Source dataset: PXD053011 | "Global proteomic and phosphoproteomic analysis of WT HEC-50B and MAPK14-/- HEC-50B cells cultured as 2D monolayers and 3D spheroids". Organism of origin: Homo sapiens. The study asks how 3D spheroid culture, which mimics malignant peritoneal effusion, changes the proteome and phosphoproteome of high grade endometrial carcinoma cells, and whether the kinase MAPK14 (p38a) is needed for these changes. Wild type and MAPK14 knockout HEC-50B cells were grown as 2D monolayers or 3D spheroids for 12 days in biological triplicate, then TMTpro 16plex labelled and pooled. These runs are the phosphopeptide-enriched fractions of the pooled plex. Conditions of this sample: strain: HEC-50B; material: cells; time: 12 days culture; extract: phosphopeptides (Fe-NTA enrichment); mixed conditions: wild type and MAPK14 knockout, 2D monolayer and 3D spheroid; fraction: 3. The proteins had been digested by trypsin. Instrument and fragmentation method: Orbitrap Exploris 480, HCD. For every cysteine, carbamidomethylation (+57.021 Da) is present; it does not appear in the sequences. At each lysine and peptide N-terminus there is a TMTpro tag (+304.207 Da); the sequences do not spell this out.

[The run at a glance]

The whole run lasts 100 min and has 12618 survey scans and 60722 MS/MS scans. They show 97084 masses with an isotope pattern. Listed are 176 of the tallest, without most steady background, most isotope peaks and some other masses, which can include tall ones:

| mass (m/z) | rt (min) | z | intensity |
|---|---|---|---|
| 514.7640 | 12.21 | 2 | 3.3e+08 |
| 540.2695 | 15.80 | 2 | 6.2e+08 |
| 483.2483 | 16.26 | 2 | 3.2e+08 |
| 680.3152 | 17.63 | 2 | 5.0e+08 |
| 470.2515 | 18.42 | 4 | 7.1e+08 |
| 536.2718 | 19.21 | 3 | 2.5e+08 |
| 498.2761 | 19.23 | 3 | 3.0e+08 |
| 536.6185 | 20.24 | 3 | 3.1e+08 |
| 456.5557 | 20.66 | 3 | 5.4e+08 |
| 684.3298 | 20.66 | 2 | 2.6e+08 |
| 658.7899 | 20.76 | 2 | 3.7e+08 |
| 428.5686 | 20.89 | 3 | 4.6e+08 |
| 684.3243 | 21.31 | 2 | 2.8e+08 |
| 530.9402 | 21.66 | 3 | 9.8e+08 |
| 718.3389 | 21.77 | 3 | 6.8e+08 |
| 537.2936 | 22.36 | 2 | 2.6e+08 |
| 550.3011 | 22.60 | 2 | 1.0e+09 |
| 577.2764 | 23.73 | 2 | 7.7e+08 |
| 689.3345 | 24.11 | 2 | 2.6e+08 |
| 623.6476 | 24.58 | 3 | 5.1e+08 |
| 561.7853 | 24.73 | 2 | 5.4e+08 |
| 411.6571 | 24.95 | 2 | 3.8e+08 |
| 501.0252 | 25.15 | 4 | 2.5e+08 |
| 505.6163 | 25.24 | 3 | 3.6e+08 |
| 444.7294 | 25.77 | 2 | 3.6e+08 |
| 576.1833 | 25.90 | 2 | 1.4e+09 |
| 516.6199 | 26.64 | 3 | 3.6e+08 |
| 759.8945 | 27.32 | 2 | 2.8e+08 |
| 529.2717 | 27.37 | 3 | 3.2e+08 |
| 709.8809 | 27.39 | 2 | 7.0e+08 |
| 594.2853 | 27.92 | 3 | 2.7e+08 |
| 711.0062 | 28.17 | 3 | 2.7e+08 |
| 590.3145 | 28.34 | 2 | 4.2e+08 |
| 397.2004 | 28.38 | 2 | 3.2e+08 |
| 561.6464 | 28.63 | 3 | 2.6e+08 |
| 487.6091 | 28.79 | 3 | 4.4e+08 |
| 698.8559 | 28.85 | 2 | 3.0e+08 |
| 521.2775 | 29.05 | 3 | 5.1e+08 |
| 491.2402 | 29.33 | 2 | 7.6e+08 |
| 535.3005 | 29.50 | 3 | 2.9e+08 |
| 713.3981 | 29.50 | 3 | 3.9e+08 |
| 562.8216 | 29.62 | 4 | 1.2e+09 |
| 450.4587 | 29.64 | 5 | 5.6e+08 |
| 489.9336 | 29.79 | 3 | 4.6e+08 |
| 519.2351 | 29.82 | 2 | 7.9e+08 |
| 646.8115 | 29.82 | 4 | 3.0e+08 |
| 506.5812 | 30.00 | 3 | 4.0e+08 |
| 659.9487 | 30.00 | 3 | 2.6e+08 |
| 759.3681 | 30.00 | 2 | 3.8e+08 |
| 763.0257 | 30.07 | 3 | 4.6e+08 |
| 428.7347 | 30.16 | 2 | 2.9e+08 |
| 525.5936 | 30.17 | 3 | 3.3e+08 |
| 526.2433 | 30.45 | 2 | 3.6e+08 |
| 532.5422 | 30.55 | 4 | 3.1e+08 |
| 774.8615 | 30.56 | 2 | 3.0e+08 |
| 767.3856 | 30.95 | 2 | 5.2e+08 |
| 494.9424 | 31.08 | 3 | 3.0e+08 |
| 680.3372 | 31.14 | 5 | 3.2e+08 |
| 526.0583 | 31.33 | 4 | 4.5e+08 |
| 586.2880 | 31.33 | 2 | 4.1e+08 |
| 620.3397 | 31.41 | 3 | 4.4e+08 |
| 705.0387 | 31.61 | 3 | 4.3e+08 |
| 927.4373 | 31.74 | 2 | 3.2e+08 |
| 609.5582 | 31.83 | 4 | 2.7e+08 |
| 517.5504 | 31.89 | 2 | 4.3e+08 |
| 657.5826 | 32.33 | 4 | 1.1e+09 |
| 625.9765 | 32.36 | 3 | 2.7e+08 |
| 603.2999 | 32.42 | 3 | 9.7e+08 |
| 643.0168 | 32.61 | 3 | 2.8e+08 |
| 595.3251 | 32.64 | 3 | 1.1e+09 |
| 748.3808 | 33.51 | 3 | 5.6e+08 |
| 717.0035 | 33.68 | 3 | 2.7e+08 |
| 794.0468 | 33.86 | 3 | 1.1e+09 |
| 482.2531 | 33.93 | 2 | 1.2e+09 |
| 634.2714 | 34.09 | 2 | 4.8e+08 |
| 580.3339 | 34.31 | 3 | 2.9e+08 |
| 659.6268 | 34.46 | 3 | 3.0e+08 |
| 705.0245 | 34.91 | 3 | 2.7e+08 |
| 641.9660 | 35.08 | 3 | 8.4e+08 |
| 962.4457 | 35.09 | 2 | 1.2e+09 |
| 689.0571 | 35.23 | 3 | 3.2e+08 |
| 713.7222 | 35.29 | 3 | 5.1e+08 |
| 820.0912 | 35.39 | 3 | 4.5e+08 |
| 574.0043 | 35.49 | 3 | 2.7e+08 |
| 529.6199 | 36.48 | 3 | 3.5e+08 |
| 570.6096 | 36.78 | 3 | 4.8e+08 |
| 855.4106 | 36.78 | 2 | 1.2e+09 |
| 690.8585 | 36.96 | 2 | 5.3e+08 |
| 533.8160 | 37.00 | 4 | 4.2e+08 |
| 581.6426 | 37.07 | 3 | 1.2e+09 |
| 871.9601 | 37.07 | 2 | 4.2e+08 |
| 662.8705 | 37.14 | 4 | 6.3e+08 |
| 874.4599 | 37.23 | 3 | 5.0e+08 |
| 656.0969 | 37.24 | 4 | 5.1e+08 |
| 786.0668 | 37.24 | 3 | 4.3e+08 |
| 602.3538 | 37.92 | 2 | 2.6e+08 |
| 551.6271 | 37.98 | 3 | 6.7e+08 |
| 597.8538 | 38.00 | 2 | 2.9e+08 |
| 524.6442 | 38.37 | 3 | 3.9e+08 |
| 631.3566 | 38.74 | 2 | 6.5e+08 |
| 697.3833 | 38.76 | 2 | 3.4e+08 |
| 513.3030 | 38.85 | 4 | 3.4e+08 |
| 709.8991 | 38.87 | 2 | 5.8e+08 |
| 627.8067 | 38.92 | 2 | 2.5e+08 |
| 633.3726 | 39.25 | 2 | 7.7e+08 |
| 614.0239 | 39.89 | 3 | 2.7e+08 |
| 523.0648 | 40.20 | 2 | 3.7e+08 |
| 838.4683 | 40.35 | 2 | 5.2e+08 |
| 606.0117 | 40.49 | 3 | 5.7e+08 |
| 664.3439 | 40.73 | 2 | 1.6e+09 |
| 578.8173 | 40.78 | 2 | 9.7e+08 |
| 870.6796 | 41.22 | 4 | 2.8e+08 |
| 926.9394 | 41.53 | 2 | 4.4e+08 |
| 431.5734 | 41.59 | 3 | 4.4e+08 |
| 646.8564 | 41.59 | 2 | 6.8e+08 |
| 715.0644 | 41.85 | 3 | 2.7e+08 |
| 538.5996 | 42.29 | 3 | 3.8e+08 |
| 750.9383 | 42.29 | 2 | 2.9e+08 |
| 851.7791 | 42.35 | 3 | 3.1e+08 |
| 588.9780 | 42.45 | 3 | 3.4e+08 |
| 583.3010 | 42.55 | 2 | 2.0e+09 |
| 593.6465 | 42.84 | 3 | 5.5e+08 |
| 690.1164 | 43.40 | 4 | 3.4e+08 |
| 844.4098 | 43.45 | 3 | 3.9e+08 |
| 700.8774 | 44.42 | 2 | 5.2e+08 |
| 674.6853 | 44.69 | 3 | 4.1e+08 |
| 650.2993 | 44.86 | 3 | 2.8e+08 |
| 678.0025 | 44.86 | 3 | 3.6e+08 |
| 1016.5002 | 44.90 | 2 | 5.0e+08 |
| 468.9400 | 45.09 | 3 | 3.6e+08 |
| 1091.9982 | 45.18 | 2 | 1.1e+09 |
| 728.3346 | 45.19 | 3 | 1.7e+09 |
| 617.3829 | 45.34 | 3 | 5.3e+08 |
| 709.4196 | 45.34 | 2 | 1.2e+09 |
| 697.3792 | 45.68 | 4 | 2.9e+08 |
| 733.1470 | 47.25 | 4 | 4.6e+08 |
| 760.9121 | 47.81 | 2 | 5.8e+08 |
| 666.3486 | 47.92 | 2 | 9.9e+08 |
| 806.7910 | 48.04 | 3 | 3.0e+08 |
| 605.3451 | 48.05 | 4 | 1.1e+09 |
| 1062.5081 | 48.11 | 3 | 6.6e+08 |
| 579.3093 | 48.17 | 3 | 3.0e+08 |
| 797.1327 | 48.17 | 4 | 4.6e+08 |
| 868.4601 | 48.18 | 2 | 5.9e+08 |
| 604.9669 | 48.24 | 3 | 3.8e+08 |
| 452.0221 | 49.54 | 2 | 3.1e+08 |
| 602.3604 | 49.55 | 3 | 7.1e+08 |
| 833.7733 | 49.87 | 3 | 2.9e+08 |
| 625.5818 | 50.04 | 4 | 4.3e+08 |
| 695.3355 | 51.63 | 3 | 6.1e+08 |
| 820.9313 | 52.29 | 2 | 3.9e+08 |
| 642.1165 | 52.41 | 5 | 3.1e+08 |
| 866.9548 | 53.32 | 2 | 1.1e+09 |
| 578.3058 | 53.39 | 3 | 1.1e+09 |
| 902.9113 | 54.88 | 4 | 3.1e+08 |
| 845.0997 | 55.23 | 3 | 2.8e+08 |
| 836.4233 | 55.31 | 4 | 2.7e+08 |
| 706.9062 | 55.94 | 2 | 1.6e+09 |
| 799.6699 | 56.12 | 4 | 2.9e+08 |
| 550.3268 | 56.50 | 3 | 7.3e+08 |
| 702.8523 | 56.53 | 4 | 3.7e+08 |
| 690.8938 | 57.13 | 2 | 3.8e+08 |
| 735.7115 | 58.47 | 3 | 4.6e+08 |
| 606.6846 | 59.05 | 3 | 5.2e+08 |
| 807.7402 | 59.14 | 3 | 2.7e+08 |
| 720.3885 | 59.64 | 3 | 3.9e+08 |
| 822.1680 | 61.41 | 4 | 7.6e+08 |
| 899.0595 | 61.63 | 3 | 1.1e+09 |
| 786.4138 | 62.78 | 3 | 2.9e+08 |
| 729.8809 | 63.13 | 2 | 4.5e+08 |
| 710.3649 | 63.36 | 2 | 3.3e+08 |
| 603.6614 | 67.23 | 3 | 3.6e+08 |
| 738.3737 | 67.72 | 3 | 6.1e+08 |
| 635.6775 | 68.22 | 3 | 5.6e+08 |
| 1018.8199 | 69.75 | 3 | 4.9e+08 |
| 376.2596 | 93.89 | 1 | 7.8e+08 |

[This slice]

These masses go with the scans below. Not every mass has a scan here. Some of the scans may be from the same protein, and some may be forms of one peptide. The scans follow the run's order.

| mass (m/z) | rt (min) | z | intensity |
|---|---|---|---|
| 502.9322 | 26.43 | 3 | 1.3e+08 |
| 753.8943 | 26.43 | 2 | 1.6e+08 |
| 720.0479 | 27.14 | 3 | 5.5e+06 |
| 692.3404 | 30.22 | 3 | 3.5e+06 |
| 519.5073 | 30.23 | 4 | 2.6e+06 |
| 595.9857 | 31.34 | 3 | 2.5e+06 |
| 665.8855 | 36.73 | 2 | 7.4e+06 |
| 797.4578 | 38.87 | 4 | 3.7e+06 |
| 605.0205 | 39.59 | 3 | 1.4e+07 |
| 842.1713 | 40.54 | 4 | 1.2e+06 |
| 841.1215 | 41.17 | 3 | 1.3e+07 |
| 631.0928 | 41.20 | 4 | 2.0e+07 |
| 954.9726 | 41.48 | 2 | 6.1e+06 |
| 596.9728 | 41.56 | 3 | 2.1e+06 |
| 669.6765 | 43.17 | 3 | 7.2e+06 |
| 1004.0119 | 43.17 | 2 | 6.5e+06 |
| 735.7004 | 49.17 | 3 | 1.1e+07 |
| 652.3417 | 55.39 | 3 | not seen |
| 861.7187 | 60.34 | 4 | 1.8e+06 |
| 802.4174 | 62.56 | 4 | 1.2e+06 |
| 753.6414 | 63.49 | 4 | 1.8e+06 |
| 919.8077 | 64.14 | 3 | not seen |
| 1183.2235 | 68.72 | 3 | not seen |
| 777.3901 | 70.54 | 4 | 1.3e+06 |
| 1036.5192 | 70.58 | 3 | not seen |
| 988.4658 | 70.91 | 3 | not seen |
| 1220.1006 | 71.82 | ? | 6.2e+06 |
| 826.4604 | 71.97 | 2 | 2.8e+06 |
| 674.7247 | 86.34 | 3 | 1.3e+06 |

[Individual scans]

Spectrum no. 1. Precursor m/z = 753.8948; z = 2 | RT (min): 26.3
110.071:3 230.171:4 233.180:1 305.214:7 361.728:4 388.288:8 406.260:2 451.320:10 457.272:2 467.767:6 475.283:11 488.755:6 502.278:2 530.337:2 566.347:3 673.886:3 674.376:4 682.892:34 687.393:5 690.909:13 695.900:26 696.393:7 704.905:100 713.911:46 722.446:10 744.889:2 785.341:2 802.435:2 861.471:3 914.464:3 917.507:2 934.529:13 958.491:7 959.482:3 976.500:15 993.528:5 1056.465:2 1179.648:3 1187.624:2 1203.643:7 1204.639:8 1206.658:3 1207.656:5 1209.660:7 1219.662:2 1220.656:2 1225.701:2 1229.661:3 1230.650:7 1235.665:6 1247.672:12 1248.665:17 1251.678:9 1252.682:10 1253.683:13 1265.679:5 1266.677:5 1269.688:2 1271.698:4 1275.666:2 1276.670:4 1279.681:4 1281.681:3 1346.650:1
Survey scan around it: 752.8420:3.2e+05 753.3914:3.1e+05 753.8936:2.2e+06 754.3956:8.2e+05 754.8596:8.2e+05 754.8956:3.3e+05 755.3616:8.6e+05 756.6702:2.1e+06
Interpretation: TS[Phospho]PDRDK, confident, 99%
From: Arginine/serine-rich coiled-coil protein 2 (RSRC2, Q7L4I2)
Peaks accounted for: cleaved tag 305.214, b1 406.260, y1 451.320, y5++ 467.767, b2-H3PO4 475.283, y6-H3PO4++ 502.278, y2 566.347, prec-H3PO4++ 704.905, y3 722.446, prec-H2O++ 744.889, b4 785.341, y5-NH3 917.507, y5 934.529, b6-H3PO4 958.491, b6 1056.465

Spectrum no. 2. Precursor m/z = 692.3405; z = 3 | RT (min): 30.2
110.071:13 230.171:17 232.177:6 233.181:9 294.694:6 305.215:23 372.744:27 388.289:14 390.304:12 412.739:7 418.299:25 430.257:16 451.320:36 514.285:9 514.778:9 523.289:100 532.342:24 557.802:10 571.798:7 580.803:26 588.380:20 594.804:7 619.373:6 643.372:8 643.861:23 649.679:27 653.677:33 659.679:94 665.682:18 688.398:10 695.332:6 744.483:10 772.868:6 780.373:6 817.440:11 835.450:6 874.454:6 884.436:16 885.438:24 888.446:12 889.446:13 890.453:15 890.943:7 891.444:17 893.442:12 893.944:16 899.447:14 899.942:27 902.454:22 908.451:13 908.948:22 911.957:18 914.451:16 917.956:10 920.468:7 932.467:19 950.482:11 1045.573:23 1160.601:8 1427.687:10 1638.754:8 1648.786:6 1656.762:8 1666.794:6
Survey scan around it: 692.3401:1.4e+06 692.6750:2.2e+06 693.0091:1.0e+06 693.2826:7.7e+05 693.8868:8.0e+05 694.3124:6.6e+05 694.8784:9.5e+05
Interpretation: LNSS[Phospho]EN[Deamidated]GEDRHK, fairly confident, 90%
From: Arginine/serine-rich coiled-coil protein 2 (RSRC2, Q7L4I2)
Peaks accounted for: immonium H 110.071, y2++ 294.694, cleaved tag 305.215, y3++ 372.744, a1 390.304, b1 418.299, y4++ 430.257, y1 451.320, y6-H2O++ 514.285, y6-NH3++ 514.778, y6++ 523.289, b2 532.342, y7-H2O++ 571.798, y7++ 580.803, y2 588.380, b3 619.373, prec-H3PO4+++ 659.679, b4-H3PO4 688.398, b10-H3PO4++ 695.332, y3 744.483, y11-H3PO4++ 780.373, b5-H3PO4 817.440, b6-H3PO4 932.467, y6 1045.573, y7 1160.601

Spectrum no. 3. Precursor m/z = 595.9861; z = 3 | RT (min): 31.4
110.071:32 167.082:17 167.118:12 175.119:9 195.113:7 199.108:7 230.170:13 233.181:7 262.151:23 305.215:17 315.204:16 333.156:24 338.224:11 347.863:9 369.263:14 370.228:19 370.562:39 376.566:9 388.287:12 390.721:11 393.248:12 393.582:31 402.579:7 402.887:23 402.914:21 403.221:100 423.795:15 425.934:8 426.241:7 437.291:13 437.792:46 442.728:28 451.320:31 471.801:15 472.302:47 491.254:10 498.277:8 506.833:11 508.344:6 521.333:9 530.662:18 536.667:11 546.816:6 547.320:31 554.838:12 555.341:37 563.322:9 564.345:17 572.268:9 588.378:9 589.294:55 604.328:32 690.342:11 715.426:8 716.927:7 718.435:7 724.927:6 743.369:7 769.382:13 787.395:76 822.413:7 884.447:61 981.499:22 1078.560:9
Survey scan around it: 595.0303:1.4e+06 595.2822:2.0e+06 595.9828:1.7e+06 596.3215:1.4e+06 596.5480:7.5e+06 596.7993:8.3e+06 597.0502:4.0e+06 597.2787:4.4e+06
Interpretation: unidentified

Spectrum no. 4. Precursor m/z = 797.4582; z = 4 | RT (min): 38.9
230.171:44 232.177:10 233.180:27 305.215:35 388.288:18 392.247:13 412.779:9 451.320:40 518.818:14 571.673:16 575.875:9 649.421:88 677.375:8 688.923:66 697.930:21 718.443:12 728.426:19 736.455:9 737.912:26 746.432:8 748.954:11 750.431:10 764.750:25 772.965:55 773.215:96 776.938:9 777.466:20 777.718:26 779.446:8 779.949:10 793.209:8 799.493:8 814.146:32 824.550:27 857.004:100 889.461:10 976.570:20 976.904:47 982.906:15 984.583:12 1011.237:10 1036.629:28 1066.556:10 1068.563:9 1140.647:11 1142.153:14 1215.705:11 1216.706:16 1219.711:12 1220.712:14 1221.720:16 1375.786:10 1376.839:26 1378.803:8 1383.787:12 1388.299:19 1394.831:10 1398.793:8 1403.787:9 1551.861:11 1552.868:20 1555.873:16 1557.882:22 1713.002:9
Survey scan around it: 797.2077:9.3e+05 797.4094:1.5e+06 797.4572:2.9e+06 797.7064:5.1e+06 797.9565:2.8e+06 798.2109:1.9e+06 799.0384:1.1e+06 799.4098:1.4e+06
Interpretation: SKPDEKDPEKS[Phospho]PTK, confident, 99%
From: Probable E3 ubiquitin-protein ligase HECTD4 (HECTD4, Q9Y4D8)
Peaks accounted for: cleaved tag 305.215, b1 392.247, b2++ 412.779, y1 451.320, b4++ 518.818, b7+++ 571.673, y5-H3PO4++ 575.875, y3 649.421, internal-DEK 677.375, y7-H3PO4++ 688.923, y4-H3PO4 718.443, y7++ 737.912, y8-H3PO4++ 746.432, prec-H3PO4++++ 772.965, prec-H3PO4++++ isotope 773.215, prec-NH3++++ 793.209, b6++ 799.493, b2 824.550, b7++ 857.004, internal-PDEKD 889.461, b4 1036.629, b11-H3PO4++ 1220.712, y7-H3PO4 1376.839, b7 1713.002

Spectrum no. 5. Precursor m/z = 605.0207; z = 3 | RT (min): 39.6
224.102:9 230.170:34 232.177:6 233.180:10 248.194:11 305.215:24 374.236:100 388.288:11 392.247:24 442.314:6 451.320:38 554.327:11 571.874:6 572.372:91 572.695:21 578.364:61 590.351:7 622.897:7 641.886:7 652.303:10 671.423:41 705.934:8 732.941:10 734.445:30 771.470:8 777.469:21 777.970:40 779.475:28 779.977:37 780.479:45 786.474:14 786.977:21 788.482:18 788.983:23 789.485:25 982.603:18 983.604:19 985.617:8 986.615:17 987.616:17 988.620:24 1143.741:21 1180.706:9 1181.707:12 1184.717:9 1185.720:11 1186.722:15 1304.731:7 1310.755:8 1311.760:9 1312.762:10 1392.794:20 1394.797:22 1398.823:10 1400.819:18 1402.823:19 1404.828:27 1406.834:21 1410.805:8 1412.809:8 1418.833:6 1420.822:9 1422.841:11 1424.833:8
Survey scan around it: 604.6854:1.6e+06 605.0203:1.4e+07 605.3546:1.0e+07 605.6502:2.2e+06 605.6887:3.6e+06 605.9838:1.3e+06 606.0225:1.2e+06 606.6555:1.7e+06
Interpretation: S[Phospho]PTPYKK, confident, 98%
From: 1-phosphatidylinositol 3-phosphate 5-kinase (PIKFYVE, Q9Y2I7)
Peaks accounted for: cleaved tag 305.215, y2++ 442.314, y1 451.320, y4++ 572.372, y5++ 622.897, b3-H2O 652.303, y6++ 671.423, y4 1143.741

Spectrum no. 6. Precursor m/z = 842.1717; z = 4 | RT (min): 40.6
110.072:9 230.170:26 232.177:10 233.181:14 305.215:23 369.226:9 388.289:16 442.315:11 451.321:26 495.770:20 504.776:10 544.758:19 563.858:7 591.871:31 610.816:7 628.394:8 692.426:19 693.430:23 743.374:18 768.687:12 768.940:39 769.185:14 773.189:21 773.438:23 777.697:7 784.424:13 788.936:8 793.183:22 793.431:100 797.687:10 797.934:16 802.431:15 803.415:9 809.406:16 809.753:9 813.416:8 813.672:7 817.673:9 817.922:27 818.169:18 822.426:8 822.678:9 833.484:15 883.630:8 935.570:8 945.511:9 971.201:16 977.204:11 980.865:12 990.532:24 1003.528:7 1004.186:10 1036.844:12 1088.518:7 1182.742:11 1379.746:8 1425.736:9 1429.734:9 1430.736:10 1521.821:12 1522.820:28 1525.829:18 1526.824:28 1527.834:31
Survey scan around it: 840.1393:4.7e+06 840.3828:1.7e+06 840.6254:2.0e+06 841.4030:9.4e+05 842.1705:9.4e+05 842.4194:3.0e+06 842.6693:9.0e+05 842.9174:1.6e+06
Interpretation: no reliable match

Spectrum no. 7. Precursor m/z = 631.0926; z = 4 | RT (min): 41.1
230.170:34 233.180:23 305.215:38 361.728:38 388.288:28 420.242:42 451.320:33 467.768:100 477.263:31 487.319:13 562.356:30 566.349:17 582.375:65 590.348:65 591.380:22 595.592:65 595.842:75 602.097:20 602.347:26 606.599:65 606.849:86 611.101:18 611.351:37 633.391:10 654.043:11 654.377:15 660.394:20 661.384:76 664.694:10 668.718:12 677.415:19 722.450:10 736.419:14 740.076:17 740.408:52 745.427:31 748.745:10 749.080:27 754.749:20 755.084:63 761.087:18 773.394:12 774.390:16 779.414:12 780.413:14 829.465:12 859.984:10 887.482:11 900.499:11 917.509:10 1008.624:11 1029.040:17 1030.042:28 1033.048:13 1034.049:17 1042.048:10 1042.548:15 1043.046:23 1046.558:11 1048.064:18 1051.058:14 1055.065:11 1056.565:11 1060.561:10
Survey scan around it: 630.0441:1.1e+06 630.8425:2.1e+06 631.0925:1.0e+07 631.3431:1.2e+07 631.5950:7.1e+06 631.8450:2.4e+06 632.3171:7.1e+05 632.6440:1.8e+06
Against scan 1, the neutral mass is about 1014.57 Da heavier. Shared peaks include scan 1's y1, y2, y3 and y5++.
Interpretation: DGLAPEKTS[Phospho]PDRDK, fairly confident, 85%; DGLAPEKT[Phospho]SPDRDK, doubtful, 15%
From: Arginine/serine-rich coiled-coil protein 2 (RSRC2, Q7L4I2)
Fragments explained for the first candidate: cleaved tag 305.215, y3++ 361.728, b1 420.242, y1 451.320, y5++ 467.768, b2 477.263, a3 562.356, y2 566.349, b3 590.348, prec-H3PO4++++ 606.599, prec-H3PO4++++ isotope 606.849, a4 633.391, b7++ 660.394, b4 661.384, y3 722.450, b9-H3PO4++ 745.427, b6 887.482, y5-NH3 917.509, y13-H2O++ 1042.548, y13-NH3++ 1043.046

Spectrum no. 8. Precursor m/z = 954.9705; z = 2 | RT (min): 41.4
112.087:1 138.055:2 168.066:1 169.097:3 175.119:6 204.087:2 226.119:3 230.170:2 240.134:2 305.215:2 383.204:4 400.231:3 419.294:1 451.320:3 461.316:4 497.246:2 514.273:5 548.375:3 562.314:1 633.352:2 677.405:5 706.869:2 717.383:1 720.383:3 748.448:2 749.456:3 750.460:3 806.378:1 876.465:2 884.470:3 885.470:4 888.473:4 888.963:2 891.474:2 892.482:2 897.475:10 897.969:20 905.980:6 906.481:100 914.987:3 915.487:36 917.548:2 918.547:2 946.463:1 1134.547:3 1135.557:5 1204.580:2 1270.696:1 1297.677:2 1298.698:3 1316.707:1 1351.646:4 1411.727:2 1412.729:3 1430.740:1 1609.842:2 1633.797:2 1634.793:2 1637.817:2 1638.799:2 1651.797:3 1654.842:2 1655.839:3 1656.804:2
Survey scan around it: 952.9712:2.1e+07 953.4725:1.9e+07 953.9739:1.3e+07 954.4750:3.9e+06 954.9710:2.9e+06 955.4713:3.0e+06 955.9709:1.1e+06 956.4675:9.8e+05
Interpretation: RFS[Phospho]GTAVYENPQR, fairly confident, 90%
From: Zinc finger protein 518A (ZNF518A, Q6AHZ1)
Peaks accounted for: immonium R-NH3 112.087, y1 175.119, cleaved tag 305.215, y3-NH3 383.204, y3 400.231, b1 461.316, y4-NH3 497.246, y4 514.273, b3-H3PO4 677.405, y6 806.378, prec-H3PO4++ 905.980, prec-NH3++ 946.463, y10 1134.547, b9-H3PO4 1297.677, b10-H3PO4 1411.727, b10-H3PO4 isotope 1412.729

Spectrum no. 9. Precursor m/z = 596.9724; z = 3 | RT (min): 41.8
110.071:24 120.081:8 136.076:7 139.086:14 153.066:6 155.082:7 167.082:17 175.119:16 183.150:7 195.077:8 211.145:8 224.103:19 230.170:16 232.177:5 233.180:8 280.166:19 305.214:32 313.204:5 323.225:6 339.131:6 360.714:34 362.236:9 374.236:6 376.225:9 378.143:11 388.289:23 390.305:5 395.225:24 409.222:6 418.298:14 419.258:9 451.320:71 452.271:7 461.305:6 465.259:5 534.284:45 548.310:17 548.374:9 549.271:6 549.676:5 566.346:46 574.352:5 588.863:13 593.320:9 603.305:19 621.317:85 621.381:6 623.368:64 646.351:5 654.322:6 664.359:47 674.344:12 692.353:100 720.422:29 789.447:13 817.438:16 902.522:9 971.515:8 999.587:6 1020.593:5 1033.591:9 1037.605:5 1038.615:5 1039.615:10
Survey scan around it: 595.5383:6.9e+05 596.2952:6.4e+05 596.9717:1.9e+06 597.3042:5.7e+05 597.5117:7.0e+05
Interpretation: GGDSAPLS[Phospho]PGDK, confident, 99%
From: Rho guanine nucleotide exchange factor 40 (ARHGEF40, Q8TER5)
Peaks accounted for: internal-PG 155.082, internal-PL-CO 183.150, internal-PL 211.145, cleaved tag 305.214, y4++ 360.714, b1 362.236, internal-PLS[Phospho] 378.143, y5-H3PO4++ 395.225, b2 419.258, y1 451.320, b3 534.284, y2 566.346, a4 593.320, b4-H2O 603.305, b4 621.317, y3 623.368, a5 664.359, b5-H2O 674.344, b5 692.353, y4 720.422, y5-H3PO4 789.447, y6-H3PO4 902.522, b8-H3PO4 971.515, y7-H3PO4 999.587

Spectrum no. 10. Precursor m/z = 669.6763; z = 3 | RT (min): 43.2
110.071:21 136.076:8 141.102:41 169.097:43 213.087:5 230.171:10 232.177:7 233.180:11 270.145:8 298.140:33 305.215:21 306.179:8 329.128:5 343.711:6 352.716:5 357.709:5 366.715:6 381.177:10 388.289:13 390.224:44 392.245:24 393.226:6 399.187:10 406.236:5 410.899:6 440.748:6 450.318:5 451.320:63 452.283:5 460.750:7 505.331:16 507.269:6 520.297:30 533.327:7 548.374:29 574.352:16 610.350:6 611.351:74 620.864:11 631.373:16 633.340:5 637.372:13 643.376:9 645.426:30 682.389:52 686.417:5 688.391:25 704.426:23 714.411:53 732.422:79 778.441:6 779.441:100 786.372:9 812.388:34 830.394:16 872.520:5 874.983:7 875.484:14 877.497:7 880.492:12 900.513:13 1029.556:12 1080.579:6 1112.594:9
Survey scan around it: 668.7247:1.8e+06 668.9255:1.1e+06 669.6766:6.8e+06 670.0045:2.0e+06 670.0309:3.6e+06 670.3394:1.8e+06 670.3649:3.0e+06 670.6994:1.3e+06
Interpretation: SIS[Phospho]GTPAETPACK, confident, 98%
From: Probable E3 ubiquitin-protein ligase HECTD4 (HECTD4, Q9Y4D8)
Peaks accounted for: internal-PA-CO 141.102, internal-PA 169.097, internal-TPA 270.145, internal-PAE 298.140, cleaved tag 305.215, y2++ 306.179, internal-PAC 329.128, y4++ 390.224, b1 392.245, internal-TPAE 399.187, y5++ 440.748, y1 451.320, b2 505.331, b3-H3PO4 574.352, y2 611.351, b4-H3PO4 631.373, y3 682.389, b5-H3PO4 732.422, y4 779.441, b5-H2O 812.388, b5 830.394, y5 880.492, b7-H3PO4 900.513, b8-H3PO4 1029.556

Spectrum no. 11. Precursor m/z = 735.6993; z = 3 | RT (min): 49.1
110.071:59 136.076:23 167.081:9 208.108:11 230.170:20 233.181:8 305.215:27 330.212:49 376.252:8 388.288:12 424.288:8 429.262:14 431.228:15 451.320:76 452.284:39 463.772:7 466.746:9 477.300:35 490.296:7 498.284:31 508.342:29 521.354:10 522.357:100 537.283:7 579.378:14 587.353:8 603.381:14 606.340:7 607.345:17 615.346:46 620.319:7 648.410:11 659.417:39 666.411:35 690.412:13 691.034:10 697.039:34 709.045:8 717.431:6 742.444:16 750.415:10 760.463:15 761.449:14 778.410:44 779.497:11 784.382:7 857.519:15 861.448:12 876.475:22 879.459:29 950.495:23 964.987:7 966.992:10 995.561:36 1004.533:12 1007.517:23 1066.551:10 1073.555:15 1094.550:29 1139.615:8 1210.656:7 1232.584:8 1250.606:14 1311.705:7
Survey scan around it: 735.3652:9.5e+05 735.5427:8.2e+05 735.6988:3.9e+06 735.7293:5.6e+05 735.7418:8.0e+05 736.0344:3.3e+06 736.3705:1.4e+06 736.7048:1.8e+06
Interpretation: FYYTAGSSS[Phospho]PTHAK, fairly confident, 95%
From: Claudin-11 (CLDN11, O75508)
Peaks accounted for: immonium H 110.071, immonium Y 136.076, cleaved tag 305.215, y3++ 330.212, a1 424.288, y5++ 429.262, y1 451.320, b1 452.284, y6-H3PO4++ 463.772, y2 522.357, a2 587.353, b2 615.346, y3 659.417, a3 750.415, y4 760.463, b3 778.410, y5 857.519, b4-H2O 861.448, b4 879.459, b5 950.495, b6 1007.517, a7 1066.551, b7 1094.550, b9-H3PO4 1250.606

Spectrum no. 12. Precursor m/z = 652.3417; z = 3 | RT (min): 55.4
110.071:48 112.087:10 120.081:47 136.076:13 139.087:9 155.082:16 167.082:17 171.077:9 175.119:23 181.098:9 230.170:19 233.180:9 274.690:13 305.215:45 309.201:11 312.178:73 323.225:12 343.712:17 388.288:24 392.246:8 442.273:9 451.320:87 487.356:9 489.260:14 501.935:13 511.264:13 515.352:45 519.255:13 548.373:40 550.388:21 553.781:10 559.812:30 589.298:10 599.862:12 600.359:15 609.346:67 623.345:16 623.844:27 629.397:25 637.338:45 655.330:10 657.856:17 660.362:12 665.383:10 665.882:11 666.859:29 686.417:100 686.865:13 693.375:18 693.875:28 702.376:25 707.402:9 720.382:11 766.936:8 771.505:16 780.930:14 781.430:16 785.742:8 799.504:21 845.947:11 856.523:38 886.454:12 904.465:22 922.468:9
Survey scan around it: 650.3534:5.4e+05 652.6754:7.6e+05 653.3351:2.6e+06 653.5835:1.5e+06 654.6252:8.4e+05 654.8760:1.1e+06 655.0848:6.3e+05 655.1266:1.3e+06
Interpretation: PLNGLGPPST[Phospho]PLDHR, fairly confident, 90%; PLNGLGPPS[Phospho]TPLDHR, doubtful, 5%
From: Semaphorin-4B (SEMA4B, Q9NPR2)
Fragments explained for the first candidate: immonium H 110.071, immonium R-NH3 112.087, y1 175.119, cleaved tag 305.215, y2 312.178, a2 487.356, b2 515.352, b3 629.397, y5 637.338, b4 686.417, y6-H3PO4 720.382, a5 771.505, b5 799.504, b6 856.523, y8-H3PO4 904.465

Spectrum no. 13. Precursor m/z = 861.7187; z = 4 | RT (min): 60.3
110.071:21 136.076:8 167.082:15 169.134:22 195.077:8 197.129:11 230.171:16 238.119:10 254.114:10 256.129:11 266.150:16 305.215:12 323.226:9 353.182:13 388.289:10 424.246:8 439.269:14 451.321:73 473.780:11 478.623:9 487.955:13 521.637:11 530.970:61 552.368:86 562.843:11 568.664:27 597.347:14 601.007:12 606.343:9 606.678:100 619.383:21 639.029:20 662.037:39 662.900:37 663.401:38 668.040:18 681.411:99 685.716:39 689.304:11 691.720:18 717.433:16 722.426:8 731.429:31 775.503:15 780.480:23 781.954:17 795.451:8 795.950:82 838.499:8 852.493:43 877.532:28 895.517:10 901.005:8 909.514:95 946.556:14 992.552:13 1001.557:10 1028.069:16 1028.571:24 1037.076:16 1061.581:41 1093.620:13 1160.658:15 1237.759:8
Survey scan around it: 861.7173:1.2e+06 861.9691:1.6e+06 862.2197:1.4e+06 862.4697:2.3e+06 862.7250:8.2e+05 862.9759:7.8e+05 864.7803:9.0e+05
Interpretation: KVQCISHEINPSAIVDS[Phospho]PVETK, confident, 99%
From: Serine/threonine-protein kinase Nek1 (NEK1, Q96PY6)
Peaks accounted for: immonium H 110.071, internal-PV-CO 169.134, internal-PV 197.129, internal-PSA-H2O 238.119, internal-PSA 256.129, cleaved tag 305.215, y5++ 439.269, y1 451.321, y6-H3PO4++ 473.780, b7+++ 487.955, b8+++ 530.970, y2 552.368, b4++ 562.843, b9+++ 568.664, b10+++ 606.678, b5++ 619.383, b11+++ 639.029, b6++ 662.900, y3-H2O 663.401, b12+++ 668.040, y3 681.411, b13+++ 691.720, b7-H2O++ 722.426, b7++ 731.429, y4 780.480, b8++ 795.950, b9++ 852.493, y5 877.532, b10-NH3++ 901.005, b10++ 909.514, y6-H3PO4 946.556, b12-H2O++ 992.552, b12++ 1001.557, b13-H2O++ 1028.069, b13-NH3++ 1028.571, b13++ 1037.076, y7-H3PO4 1061.581, b14++ 1093.620, y8-H3PO4 1160.658, b5 1237.759

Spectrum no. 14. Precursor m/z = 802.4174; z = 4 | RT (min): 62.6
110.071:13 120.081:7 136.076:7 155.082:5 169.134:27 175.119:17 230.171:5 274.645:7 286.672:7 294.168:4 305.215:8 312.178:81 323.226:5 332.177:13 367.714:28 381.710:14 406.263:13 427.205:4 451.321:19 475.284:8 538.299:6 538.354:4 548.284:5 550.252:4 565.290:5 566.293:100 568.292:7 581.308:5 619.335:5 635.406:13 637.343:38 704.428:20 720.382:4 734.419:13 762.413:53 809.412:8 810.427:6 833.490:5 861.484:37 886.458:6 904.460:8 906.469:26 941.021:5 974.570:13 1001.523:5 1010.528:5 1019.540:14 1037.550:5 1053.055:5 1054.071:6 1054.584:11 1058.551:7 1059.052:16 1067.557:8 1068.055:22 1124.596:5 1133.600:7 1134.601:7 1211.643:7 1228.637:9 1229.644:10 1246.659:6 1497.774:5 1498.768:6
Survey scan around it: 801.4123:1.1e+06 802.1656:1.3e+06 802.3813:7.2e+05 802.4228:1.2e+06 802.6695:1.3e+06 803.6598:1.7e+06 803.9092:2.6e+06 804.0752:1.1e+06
Interpretation: TCPVVLPPETRPLNGLGPPST[Phospho]PLDHR as its M+2 isotope, leaning, 80%; TCPVVLPPET[Phospho]RPLN[Deamidated]GLGPPSTPLDHR as its M+1 isotope, doubtful, 15%
From: Semaphorin-4B (SEMA4B, Q9NPR2)
Fragments explained for the first candidate: immonium H 110.071, internal-GP 155.082, y1 175.119, y2-H2O 294.168, cleaved tag 305.215, y2 312.178, b1 406.263, y3 427.205, a2 538.299, b2-H2O 548.284, y9++ 550.252, b2 566.293, internal-PPETR 581.308, y5-H2O 619.335, y5 637.343, y6-H3PO4 720.382, a4 734.419, b4 762.413, a5 833.490, b5 861.484, y8-H3PO4 904.460, b6 974.570, y9-H3PO4 1001.523, y12-H3PO4 1228.637, y12-H3PO4 isotope 1229.644

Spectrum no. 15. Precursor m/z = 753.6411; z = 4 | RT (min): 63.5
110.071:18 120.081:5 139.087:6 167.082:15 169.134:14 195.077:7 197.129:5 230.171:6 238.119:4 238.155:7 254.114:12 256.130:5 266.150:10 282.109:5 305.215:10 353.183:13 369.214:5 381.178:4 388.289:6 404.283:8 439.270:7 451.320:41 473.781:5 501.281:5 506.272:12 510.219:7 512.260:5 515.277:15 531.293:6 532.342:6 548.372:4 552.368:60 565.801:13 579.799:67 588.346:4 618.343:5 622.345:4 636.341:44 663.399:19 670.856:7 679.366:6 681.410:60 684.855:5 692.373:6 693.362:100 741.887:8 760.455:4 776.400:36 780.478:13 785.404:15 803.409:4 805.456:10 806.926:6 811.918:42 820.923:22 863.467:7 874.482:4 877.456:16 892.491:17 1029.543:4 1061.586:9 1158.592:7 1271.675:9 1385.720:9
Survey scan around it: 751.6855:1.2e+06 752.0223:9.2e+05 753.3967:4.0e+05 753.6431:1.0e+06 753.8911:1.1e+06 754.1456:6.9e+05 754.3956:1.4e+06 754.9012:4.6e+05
Compared with scan 13, the neutral mass is about 432.31 Da lighter. Shared peaks include scan 13's y1, y2, y3, y4 and y5++. Shifted by that mass, divided by the ion's charge: scan 13's b5 to 805.456 (b4 here), b7++ to 515.277 (b6++ here), b8++ to 579.799 (b7++ here), b9++ to 636.341 (b8++ here), b10++ to 693.362 (b9++ here).
Interpretation: VQCISHEINPSAIVDS[Phospho]PVETK, confident, 99%
From: Serine/threonine-protein kinase Nek1 (NEK1, Q96PY6)
Peaks accounted for: immonium H 110.071, internal-PV-CO 169.134, internal-PV 197.129, internal-PSA-H2O 238.119, internal-PSA 256.130, cleaved tag 305.215, internal-PSAI 369.214, b1 404.283, y5++ 439.270, y1 451.320, y6-H3PO4++ 473.781, b6-H2O++ 506.272, b6++ 515.277, y7-H3PO4++ 531.293, b2 532.342, y2 552.368, b7++ 579.799, b8++ 636.341, y3-H2O 663.399, y3 681.410, b9-NH3++ 684.855, b3 692.373, b9++ 693.362, b10++ 741.887, b11-H2O++ 776.400, y4 780.478, b11++ 785.404, b4 805.456, b12-H2O++ 811.918, b12++ 820.923, b5-H2O 874.482, b5 892.491, b6 1029.543, y7-H3PO4 1061.586, b7 1158.592, b8 1271.675, b9 1385.720

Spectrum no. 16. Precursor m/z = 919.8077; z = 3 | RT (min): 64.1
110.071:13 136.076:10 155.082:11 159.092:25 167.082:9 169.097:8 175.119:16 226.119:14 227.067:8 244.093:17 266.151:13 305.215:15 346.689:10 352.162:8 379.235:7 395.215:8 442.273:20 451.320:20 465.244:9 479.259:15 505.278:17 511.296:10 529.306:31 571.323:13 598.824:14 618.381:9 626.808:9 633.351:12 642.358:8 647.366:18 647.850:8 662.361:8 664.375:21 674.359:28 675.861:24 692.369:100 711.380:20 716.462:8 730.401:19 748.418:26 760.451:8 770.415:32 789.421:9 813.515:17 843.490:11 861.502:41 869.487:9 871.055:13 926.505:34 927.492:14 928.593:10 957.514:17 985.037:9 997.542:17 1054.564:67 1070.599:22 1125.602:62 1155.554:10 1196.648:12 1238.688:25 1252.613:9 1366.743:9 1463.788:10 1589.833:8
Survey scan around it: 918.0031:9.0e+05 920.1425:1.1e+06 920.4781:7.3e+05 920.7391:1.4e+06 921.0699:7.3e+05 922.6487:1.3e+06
Interpretation: HSYPPALGS[Phospho]PGALAGAGVGAAGPLER, confident, 99%
From: LIM domain-containing protein ajuba (AJUBA, Q96IF1)
Peaks accounted for: immonium H 110.071, immonium Y 136.076, internal-PG 155.082, internal-PA 169.097, y1 175.119, internal-PGA 226.119, internal-PPA 266.151, cleaved tag 305.215, b3++ 346.689, internal-PPAL 379.235, b4++ 395.215, b1 442.273, b6++ 479.259, b2-H2O 511.296, b2 529.306, y5 571.323, b9-H3PO4++ 598.824, y6 642.358, a3 664.375, b3-H2O 674.359, b11-H3PO4++ 675.861, b3 692.369, b12-H3PO4++ 711.380, y8 770.415, b4 789.421, y9 869.487, y10 926.505, b6 957.514, y11 997.542, y12 1054.564, b7 1070.599, y13 1125.602, b9-H3PO4 1196.648, y14 1238.688, y16 1366.743, y17 1463.788, y19-H3PO4 1589.833

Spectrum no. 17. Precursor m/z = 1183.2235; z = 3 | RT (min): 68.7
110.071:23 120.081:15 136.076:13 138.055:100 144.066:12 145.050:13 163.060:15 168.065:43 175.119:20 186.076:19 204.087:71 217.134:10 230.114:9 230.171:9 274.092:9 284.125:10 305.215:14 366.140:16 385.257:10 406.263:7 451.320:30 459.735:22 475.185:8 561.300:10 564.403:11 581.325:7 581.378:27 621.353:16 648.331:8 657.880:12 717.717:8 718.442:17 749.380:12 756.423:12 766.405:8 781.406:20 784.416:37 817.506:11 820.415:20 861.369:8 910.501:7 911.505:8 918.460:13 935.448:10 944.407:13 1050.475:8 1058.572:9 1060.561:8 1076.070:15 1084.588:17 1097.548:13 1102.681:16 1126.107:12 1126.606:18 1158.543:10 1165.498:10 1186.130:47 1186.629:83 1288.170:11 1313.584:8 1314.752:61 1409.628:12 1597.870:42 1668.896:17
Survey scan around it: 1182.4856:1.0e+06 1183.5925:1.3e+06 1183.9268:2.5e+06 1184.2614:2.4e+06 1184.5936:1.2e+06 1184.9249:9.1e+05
Interpretation: FEAEHISN[Glycan:HexNAc2Hex6]YTALLLSR as its M+1 isotope, fairly confident, 90%
From: Semaphorin-4B (SEMA4B, Q9NPR2)
Peaks accounted for: immonium H 110.071, immonium F 120.081, immonium Y 136.076, oxonium HexNAc fragment 138.055, oxonium HexNAc fragment 144.066, oxonium HexNAc-2H2O 168.065, y1 175.119, oxonium HexNAc-H2O 186.076, oxonium HexNAc 204.087, cleaved tag 305.215, oxonium HexHexNAc 366.140, b5++ 459.735, b2 581.325, b4 781.406, b5 918.460, Y0++ 1084.588, Y1++ 1186.130, Y1++ isotope 1186.629

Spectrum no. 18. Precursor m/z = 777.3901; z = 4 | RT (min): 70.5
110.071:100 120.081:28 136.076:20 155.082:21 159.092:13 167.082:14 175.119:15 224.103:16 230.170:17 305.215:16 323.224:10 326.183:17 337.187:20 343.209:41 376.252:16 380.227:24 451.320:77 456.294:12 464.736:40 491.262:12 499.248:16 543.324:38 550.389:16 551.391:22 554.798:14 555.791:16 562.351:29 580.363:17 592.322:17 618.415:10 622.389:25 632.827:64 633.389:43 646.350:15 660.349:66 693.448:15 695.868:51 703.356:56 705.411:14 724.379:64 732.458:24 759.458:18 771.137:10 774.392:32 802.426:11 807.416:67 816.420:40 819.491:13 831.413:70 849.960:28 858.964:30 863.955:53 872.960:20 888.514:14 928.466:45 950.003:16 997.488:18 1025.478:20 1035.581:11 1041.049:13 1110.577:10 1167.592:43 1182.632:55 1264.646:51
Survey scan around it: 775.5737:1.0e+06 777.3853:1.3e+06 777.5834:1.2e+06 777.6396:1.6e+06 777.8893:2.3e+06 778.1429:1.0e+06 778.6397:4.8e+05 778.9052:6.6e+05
Interpretation: ASVAVSSFEHAGPSLPGLS[Phospho]PGACSLPAR, confident, 99%
From: Rho guanine nucleotide exchange factor 40 (ARHGEF40, Q8TER5)
Peaks accounted for: immonium H 110.071, immonium F 120.081, internal-GP 155.082, y1 175.119, cleaved tag 305.215, y3-NH3 326.183, y3 343.209, b1 376.252, y4 456.294, y9++ 464.736, y10-H3PO4++ 499.248, y5 543.324, y11-H3PO4++ 555.791, b3 562.351, y13-H3PO4++ 632.827, b4 633.389, b10++ 660.349, b11++ 695.868, y6 703.356, b12++ 724.379, b5 732.458, y7 774.392, b14-H2O++ 807.416, b14++ 816.420, b6 819.491, y8 831.413, b15-H2O++ 863.955, b15++ 872.960, b7-H2O 888.514, y9 928.466, b17++ 950.003, y10-H3PO4 997.488, b8-H2O 1035.581, b19-H3PO4++ 1041.049, y11-H3PO4 1110.577, y12-H3PO4 1167.592, b9 1182.632, y13-H3PO4 1264.646

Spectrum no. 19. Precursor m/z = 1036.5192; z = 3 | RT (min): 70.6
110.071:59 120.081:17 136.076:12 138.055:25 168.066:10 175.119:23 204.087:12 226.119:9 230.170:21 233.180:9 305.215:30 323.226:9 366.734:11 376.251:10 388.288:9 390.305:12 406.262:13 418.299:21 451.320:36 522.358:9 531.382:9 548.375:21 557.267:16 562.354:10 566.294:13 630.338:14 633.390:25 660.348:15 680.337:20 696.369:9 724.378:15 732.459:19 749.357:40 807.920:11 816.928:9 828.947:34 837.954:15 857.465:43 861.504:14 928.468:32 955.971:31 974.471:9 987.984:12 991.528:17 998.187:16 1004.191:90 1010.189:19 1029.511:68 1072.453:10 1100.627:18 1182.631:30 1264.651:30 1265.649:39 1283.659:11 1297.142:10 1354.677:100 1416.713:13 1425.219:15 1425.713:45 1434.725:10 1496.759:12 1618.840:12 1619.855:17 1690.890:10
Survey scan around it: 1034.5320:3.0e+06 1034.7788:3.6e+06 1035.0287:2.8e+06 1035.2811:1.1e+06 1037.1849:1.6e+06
Interpretation: ASVAVSSFEHAGPSLPGLS[Phospho]PGACSLPAR as its M+1 isotope, fairly confident, 90%
From: Rho guanine nucleotide exchange factor 40 (ARHGEF40, Q8TER5)
Peaks accounted for: immonium H 110.071, immonium F 120.081, y1 175.119, internal-AGP 226.119, cleaved tag 305.215, b1 376.251, b3 562.354, b4 633.390, b10++ 660.348, b12++ 724.378, b5 732.459, y9 928.468, b9 1182.631, y13-H3PO4 1264.651, y13-H3PO4 isotope 1265.649, y17-H3PO4 1618.840, y17-H3PO4 isotope 1619.855

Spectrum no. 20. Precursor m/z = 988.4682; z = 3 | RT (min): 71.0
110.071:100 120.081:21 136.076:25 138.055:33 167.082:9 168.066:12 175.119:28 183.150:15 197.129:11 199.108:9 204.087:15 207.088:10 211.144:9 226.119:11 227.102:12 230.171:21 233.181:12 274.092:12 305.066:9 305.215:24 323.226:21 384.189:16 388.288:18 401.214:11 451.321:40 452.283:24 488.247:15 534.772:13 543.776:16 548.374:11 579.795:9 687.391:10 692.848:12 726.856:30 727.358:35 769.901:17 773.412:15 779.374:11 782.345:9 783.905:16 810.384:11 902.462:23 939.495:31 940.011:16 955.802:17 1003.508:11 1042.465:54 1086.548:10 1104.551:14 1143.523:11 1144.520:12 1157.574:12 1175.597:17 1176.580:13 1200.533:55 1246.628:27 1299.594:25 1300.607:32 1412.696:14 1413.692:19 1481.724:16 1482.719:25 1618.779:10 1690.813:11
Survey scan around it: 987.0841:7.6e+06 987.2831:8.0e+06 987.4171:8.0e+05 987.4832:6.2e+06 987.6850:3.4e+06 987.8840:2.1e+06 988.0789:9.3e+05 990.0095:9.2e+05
Interpretation: FFSSETTAAHS[Phospho]LVGTPYYMSPER as its M+1 isotope, fairly confident, 90%
From: Serine/threonine-protein kinase Nek6 (NEK6, Q9HC98)
Peaks accounted for: immonium H 110.071, immonium F 120.081, immonium Y 136.076, y1 175.119, internal-TP 199.108, internal-PE 227.102, internal-HS[Phospho] 305.066, cleaved tag 305.215, y3-NH3 384.189, y3 401.214, b1 452.283, y4 488.247, b11-H3PO4++ 726.856, b11-H3PO4++ isotope 727.358, b4 773.412, y6 782.345, b5 902.462, b6 1003.508, y8 1042.465, b7-H2O 1086.548, b7 1104.551, y9 1143.523, y9 isotope 1144.520, b8-H2O 1157.574, b8 1175.597, y10 1200.533, b9 1246.628, y11 1299.594, y11 isotope 1300.607, y12 1412.696, y12 isotope 1413.692, y13-H3PO4 1481.724, y13-H3PO4 isotope 1482.719, y14-H3PO4 1618.779

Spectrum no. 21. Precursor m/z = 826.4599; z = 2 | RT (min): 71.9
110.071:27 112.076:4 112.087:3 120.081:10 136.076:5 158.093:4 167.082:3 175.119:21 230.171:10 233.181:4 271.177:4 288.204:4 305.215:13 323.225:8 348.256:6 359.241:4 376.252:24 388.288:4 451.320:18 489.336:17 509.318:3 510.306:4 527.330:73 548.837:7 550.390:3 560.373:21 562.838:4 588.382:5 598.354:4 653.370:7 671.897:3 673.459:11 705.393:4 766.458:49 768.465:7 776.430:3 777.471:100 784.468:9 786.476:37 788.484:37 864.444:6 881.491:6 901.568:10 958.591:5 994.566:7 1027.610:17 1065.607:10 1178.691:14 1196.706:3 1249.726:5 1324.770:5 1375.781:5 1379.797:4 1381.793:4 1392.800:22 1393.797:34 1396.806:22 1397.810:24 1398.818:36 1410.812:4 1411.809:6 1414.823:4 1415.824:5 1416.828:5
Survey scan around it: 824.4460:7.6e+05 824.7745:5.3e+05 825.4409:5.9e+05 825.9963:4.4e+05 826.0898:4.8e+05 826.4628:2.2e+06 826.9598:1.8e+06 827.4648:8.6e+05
Interpretation: ALALDLGS[Phospho]PAALR, confident, 99%
From: Rho guanine nucleotide exchange factor 40 (ARHGEF40, Q8TER5)
Peaks accounted for: immonium R-NH3 112.087, y1-NH3 158.093, y1 175.119, y2-NH3 271.177, y2 288.204, cleaved tag 305.215, a1 348.256, y3 359.241, b1 376.252, b2 489.336, y5-NH3 510.306, y5 527.330, b3 560.373, y7-H3PO4 653.370, b4 673.459, y8-H3PO4 766.458, prec-H3PO4++ 777.471, b5 788.484, y9-H3PO4 881.491, b6 901.568, b7 958.591, y10-H3PO4 994.566, b8-H3PO4 1027.610, y11-H3PO4 1065.607, y12-H3PO4 1178.691

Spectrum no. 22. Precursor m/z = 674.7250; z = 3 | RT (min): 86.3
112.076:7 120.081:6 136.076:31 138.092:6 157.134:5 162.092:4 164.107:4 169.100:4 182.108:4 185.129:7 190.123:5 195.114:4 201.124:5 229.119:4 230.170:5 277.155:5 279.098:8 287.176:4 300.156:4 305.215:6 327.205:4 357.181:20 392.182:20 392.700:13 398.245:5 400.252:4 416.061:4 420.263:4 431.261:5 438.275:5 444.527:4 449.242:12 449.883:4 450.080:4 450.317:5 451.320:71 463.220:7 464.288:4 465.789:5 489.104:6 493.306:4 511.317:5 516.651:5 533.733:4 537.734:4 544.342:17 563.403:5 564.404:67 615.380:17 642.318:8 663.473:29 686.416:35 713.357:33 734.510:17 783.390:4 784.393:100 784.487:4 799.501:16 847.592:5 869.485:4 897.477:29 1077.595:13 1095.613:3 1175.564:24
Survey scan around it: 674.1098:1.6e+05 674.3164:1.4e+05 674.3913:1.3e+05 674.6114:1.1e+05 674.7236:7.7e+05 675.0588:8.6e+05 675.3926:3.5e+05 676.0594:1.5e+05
Interpretation: GS[Phospho]LAALYDLAVLK, confident, 99%
From: Nuclear factor related to kappa-B-binding protein (NFRKB, Q6P4R8)
Peaks accounted for: immonium Y 136.076, internal-LA-CO 157.134, internal-LA 185.129, internal-DL-CO 201.124, internal-DL 229.119, internal-LY 277.155, internal-YD 279.098, internal-DLA 300.156, cleaved tag 305.215, internal-LYD 392.182, b2-H3PO4 431.261, y1 451.320, internal-ALYD 463.220, b3-H3PO4 544.342, y2 564.404, b4-H3PO4 615.380, b3 642.318, y3 663.473, b5-H3PO4 686.416, b4 713.357, y4 734.510, b5 784.393, b6-H3PO4 799.501, y5 847.592, a6 869.485, b6 897.477, b8-H3PO4 1077.595, b8 1175.564

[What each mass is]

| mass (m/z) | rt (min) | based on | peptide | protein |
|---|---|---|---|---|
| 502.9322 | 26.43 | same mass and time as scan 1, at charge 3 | TS[Phospho]PDRDK | RSRC2 |
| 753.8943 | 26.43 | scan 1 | TS[Phospho]PDRDK | RSRC2 |
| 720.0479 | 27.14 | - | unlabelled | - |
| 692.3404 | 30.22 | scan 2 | LNSS[Phospho]EN[Deamidated]GEDRHK | RSRC2 |
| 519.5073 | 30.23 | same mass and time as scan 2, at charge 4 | LNSS[Phospho]EN[Deamidated]GEDRHK | RSRC2 |
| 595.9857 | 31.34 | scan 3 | unlabelled | - |
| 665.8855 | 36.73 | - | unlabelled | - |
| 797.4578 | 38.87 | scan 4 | SKPDEKDPEKS[Phospho]PTK | HECTD4 |
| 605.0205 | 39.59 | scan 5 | S[Phospho]PTPYKK | PIKFYVE |
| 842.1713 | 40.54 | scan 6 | unlabelled | - |
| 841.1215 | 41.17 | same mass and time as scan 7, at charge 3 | DGLAPEKTS[Phospho]PDRDK (site uncertain) | RSRC2 |
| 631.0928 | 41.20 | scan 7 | DGLAPEKTS[Phospho]PDRDK (site uncertain) | RSRC2 |
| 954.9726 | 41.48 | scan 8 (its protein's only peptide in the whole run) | RFS[Phospho]GTAVYENPQR | ZNF518A (rests on one peptide) |
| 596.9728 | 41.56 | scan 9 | GGDSAPLS[Phospho]PGDK | ARHGEF40 |
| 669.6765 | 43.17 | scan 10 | SIS[Phospho]GTPAETPACK | HECTD4 |
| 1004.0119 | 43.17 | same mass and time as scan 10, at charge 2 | SIS[Phospho]GTPAETPACK | HECTD4 |
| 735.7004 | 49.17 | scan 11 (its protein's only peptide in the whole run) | FYYTAGSSS[Phospho]PTHAK | CLDN11 (rests on one peptide) |
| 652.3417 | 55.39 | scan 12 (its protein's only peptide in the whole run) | PLNGLGPPST[Phospho]PLDHR (site uncertain) | SEMA4B (rests on one peptide) |
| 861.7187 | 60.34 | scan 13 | KVQCISHEINPSAIVDS[Phospho]PVETK | NEK1 |
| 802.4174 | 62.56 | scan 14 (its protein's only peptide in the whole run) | TCPVVLPPETRPLNGLGPPST[Phospho]PLDHR as its M+2 isotope (modification uncertain) | SEMA4B (rests on one peptide) |
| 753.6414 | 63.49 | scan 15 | VQCISHEINPSAIVDS[Phospho]PVETK | NEK1 |
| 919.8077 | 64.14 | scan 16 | HSYPPALGS[Phospho]PGALAGAGVGAAGPLER | AJUBA |
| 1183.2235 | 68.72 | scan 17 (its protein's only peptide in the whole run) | FEAEHISN[Glycan:HexNAc2Hex6]YTALLLSR as its M+1 isotope | SEMA4B (rests on one peptide) |
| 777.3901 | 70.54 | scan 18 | ASVAVSSFEHAGPSLPGLS[Phospho]PGACSLPAR | ARHGEF40 |
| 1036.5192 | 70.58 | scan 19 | ASVAVSSFEHAGPSLPGLS[Phospho]PGACSLPAR as its M+1 isotope | ARHGEF40 |
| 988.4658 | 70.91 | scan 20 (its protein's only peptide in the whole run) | FFSSETTAAHS[Phospho]LVGTPYYMSPER as its M+1 isotope | NEK6 (rests on one peptide) |
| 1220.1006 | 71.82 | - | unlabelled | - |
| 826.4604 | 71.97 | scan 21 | ALALDLGS[Phospho]PAALR | ARHGEF40 |
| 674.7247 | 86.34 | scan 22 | GS[Phospho]LAALYDLAVLK | NFRKB |

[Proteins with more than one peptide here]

- Scans 1, 2 and 7: 3 peptides of Arginine/serine-rich coiled-coil protein 2 (RSRC2, Q7L4I2). These scans cover residues 9-22 and 102-113 of its 434 residues.
- Scans 4 and 10: 2 peptides of Probable E3 ubiquitin-protein ligase HECTD4 (HECTD4, Q9Y4D8). These scans cover residues 1073-1085 and 3385-3398 of its 3996 residues.
- Scans 9, 18, 19 and 21: 3 peptides of Rho guanine nucleotide exchange factor 40 (ARHGEF40, Q8TER5). These scans cover residues 394-405, 924-936 and 1420-1447 of its 1519 residues.
- Scans 12, 14 and 17: 3 peptides of Semaphorin-4B (SEMA4B, Q9NPR2). These scans cover residues 62-77 and 760-785 of its 837 residues.
- Scans 13 and 15: 2 peptides of Serine/threonine-protein kinase Nek1 (NEK1, Q96PY6). These scans cover residues 852-873 of its 1258 residues.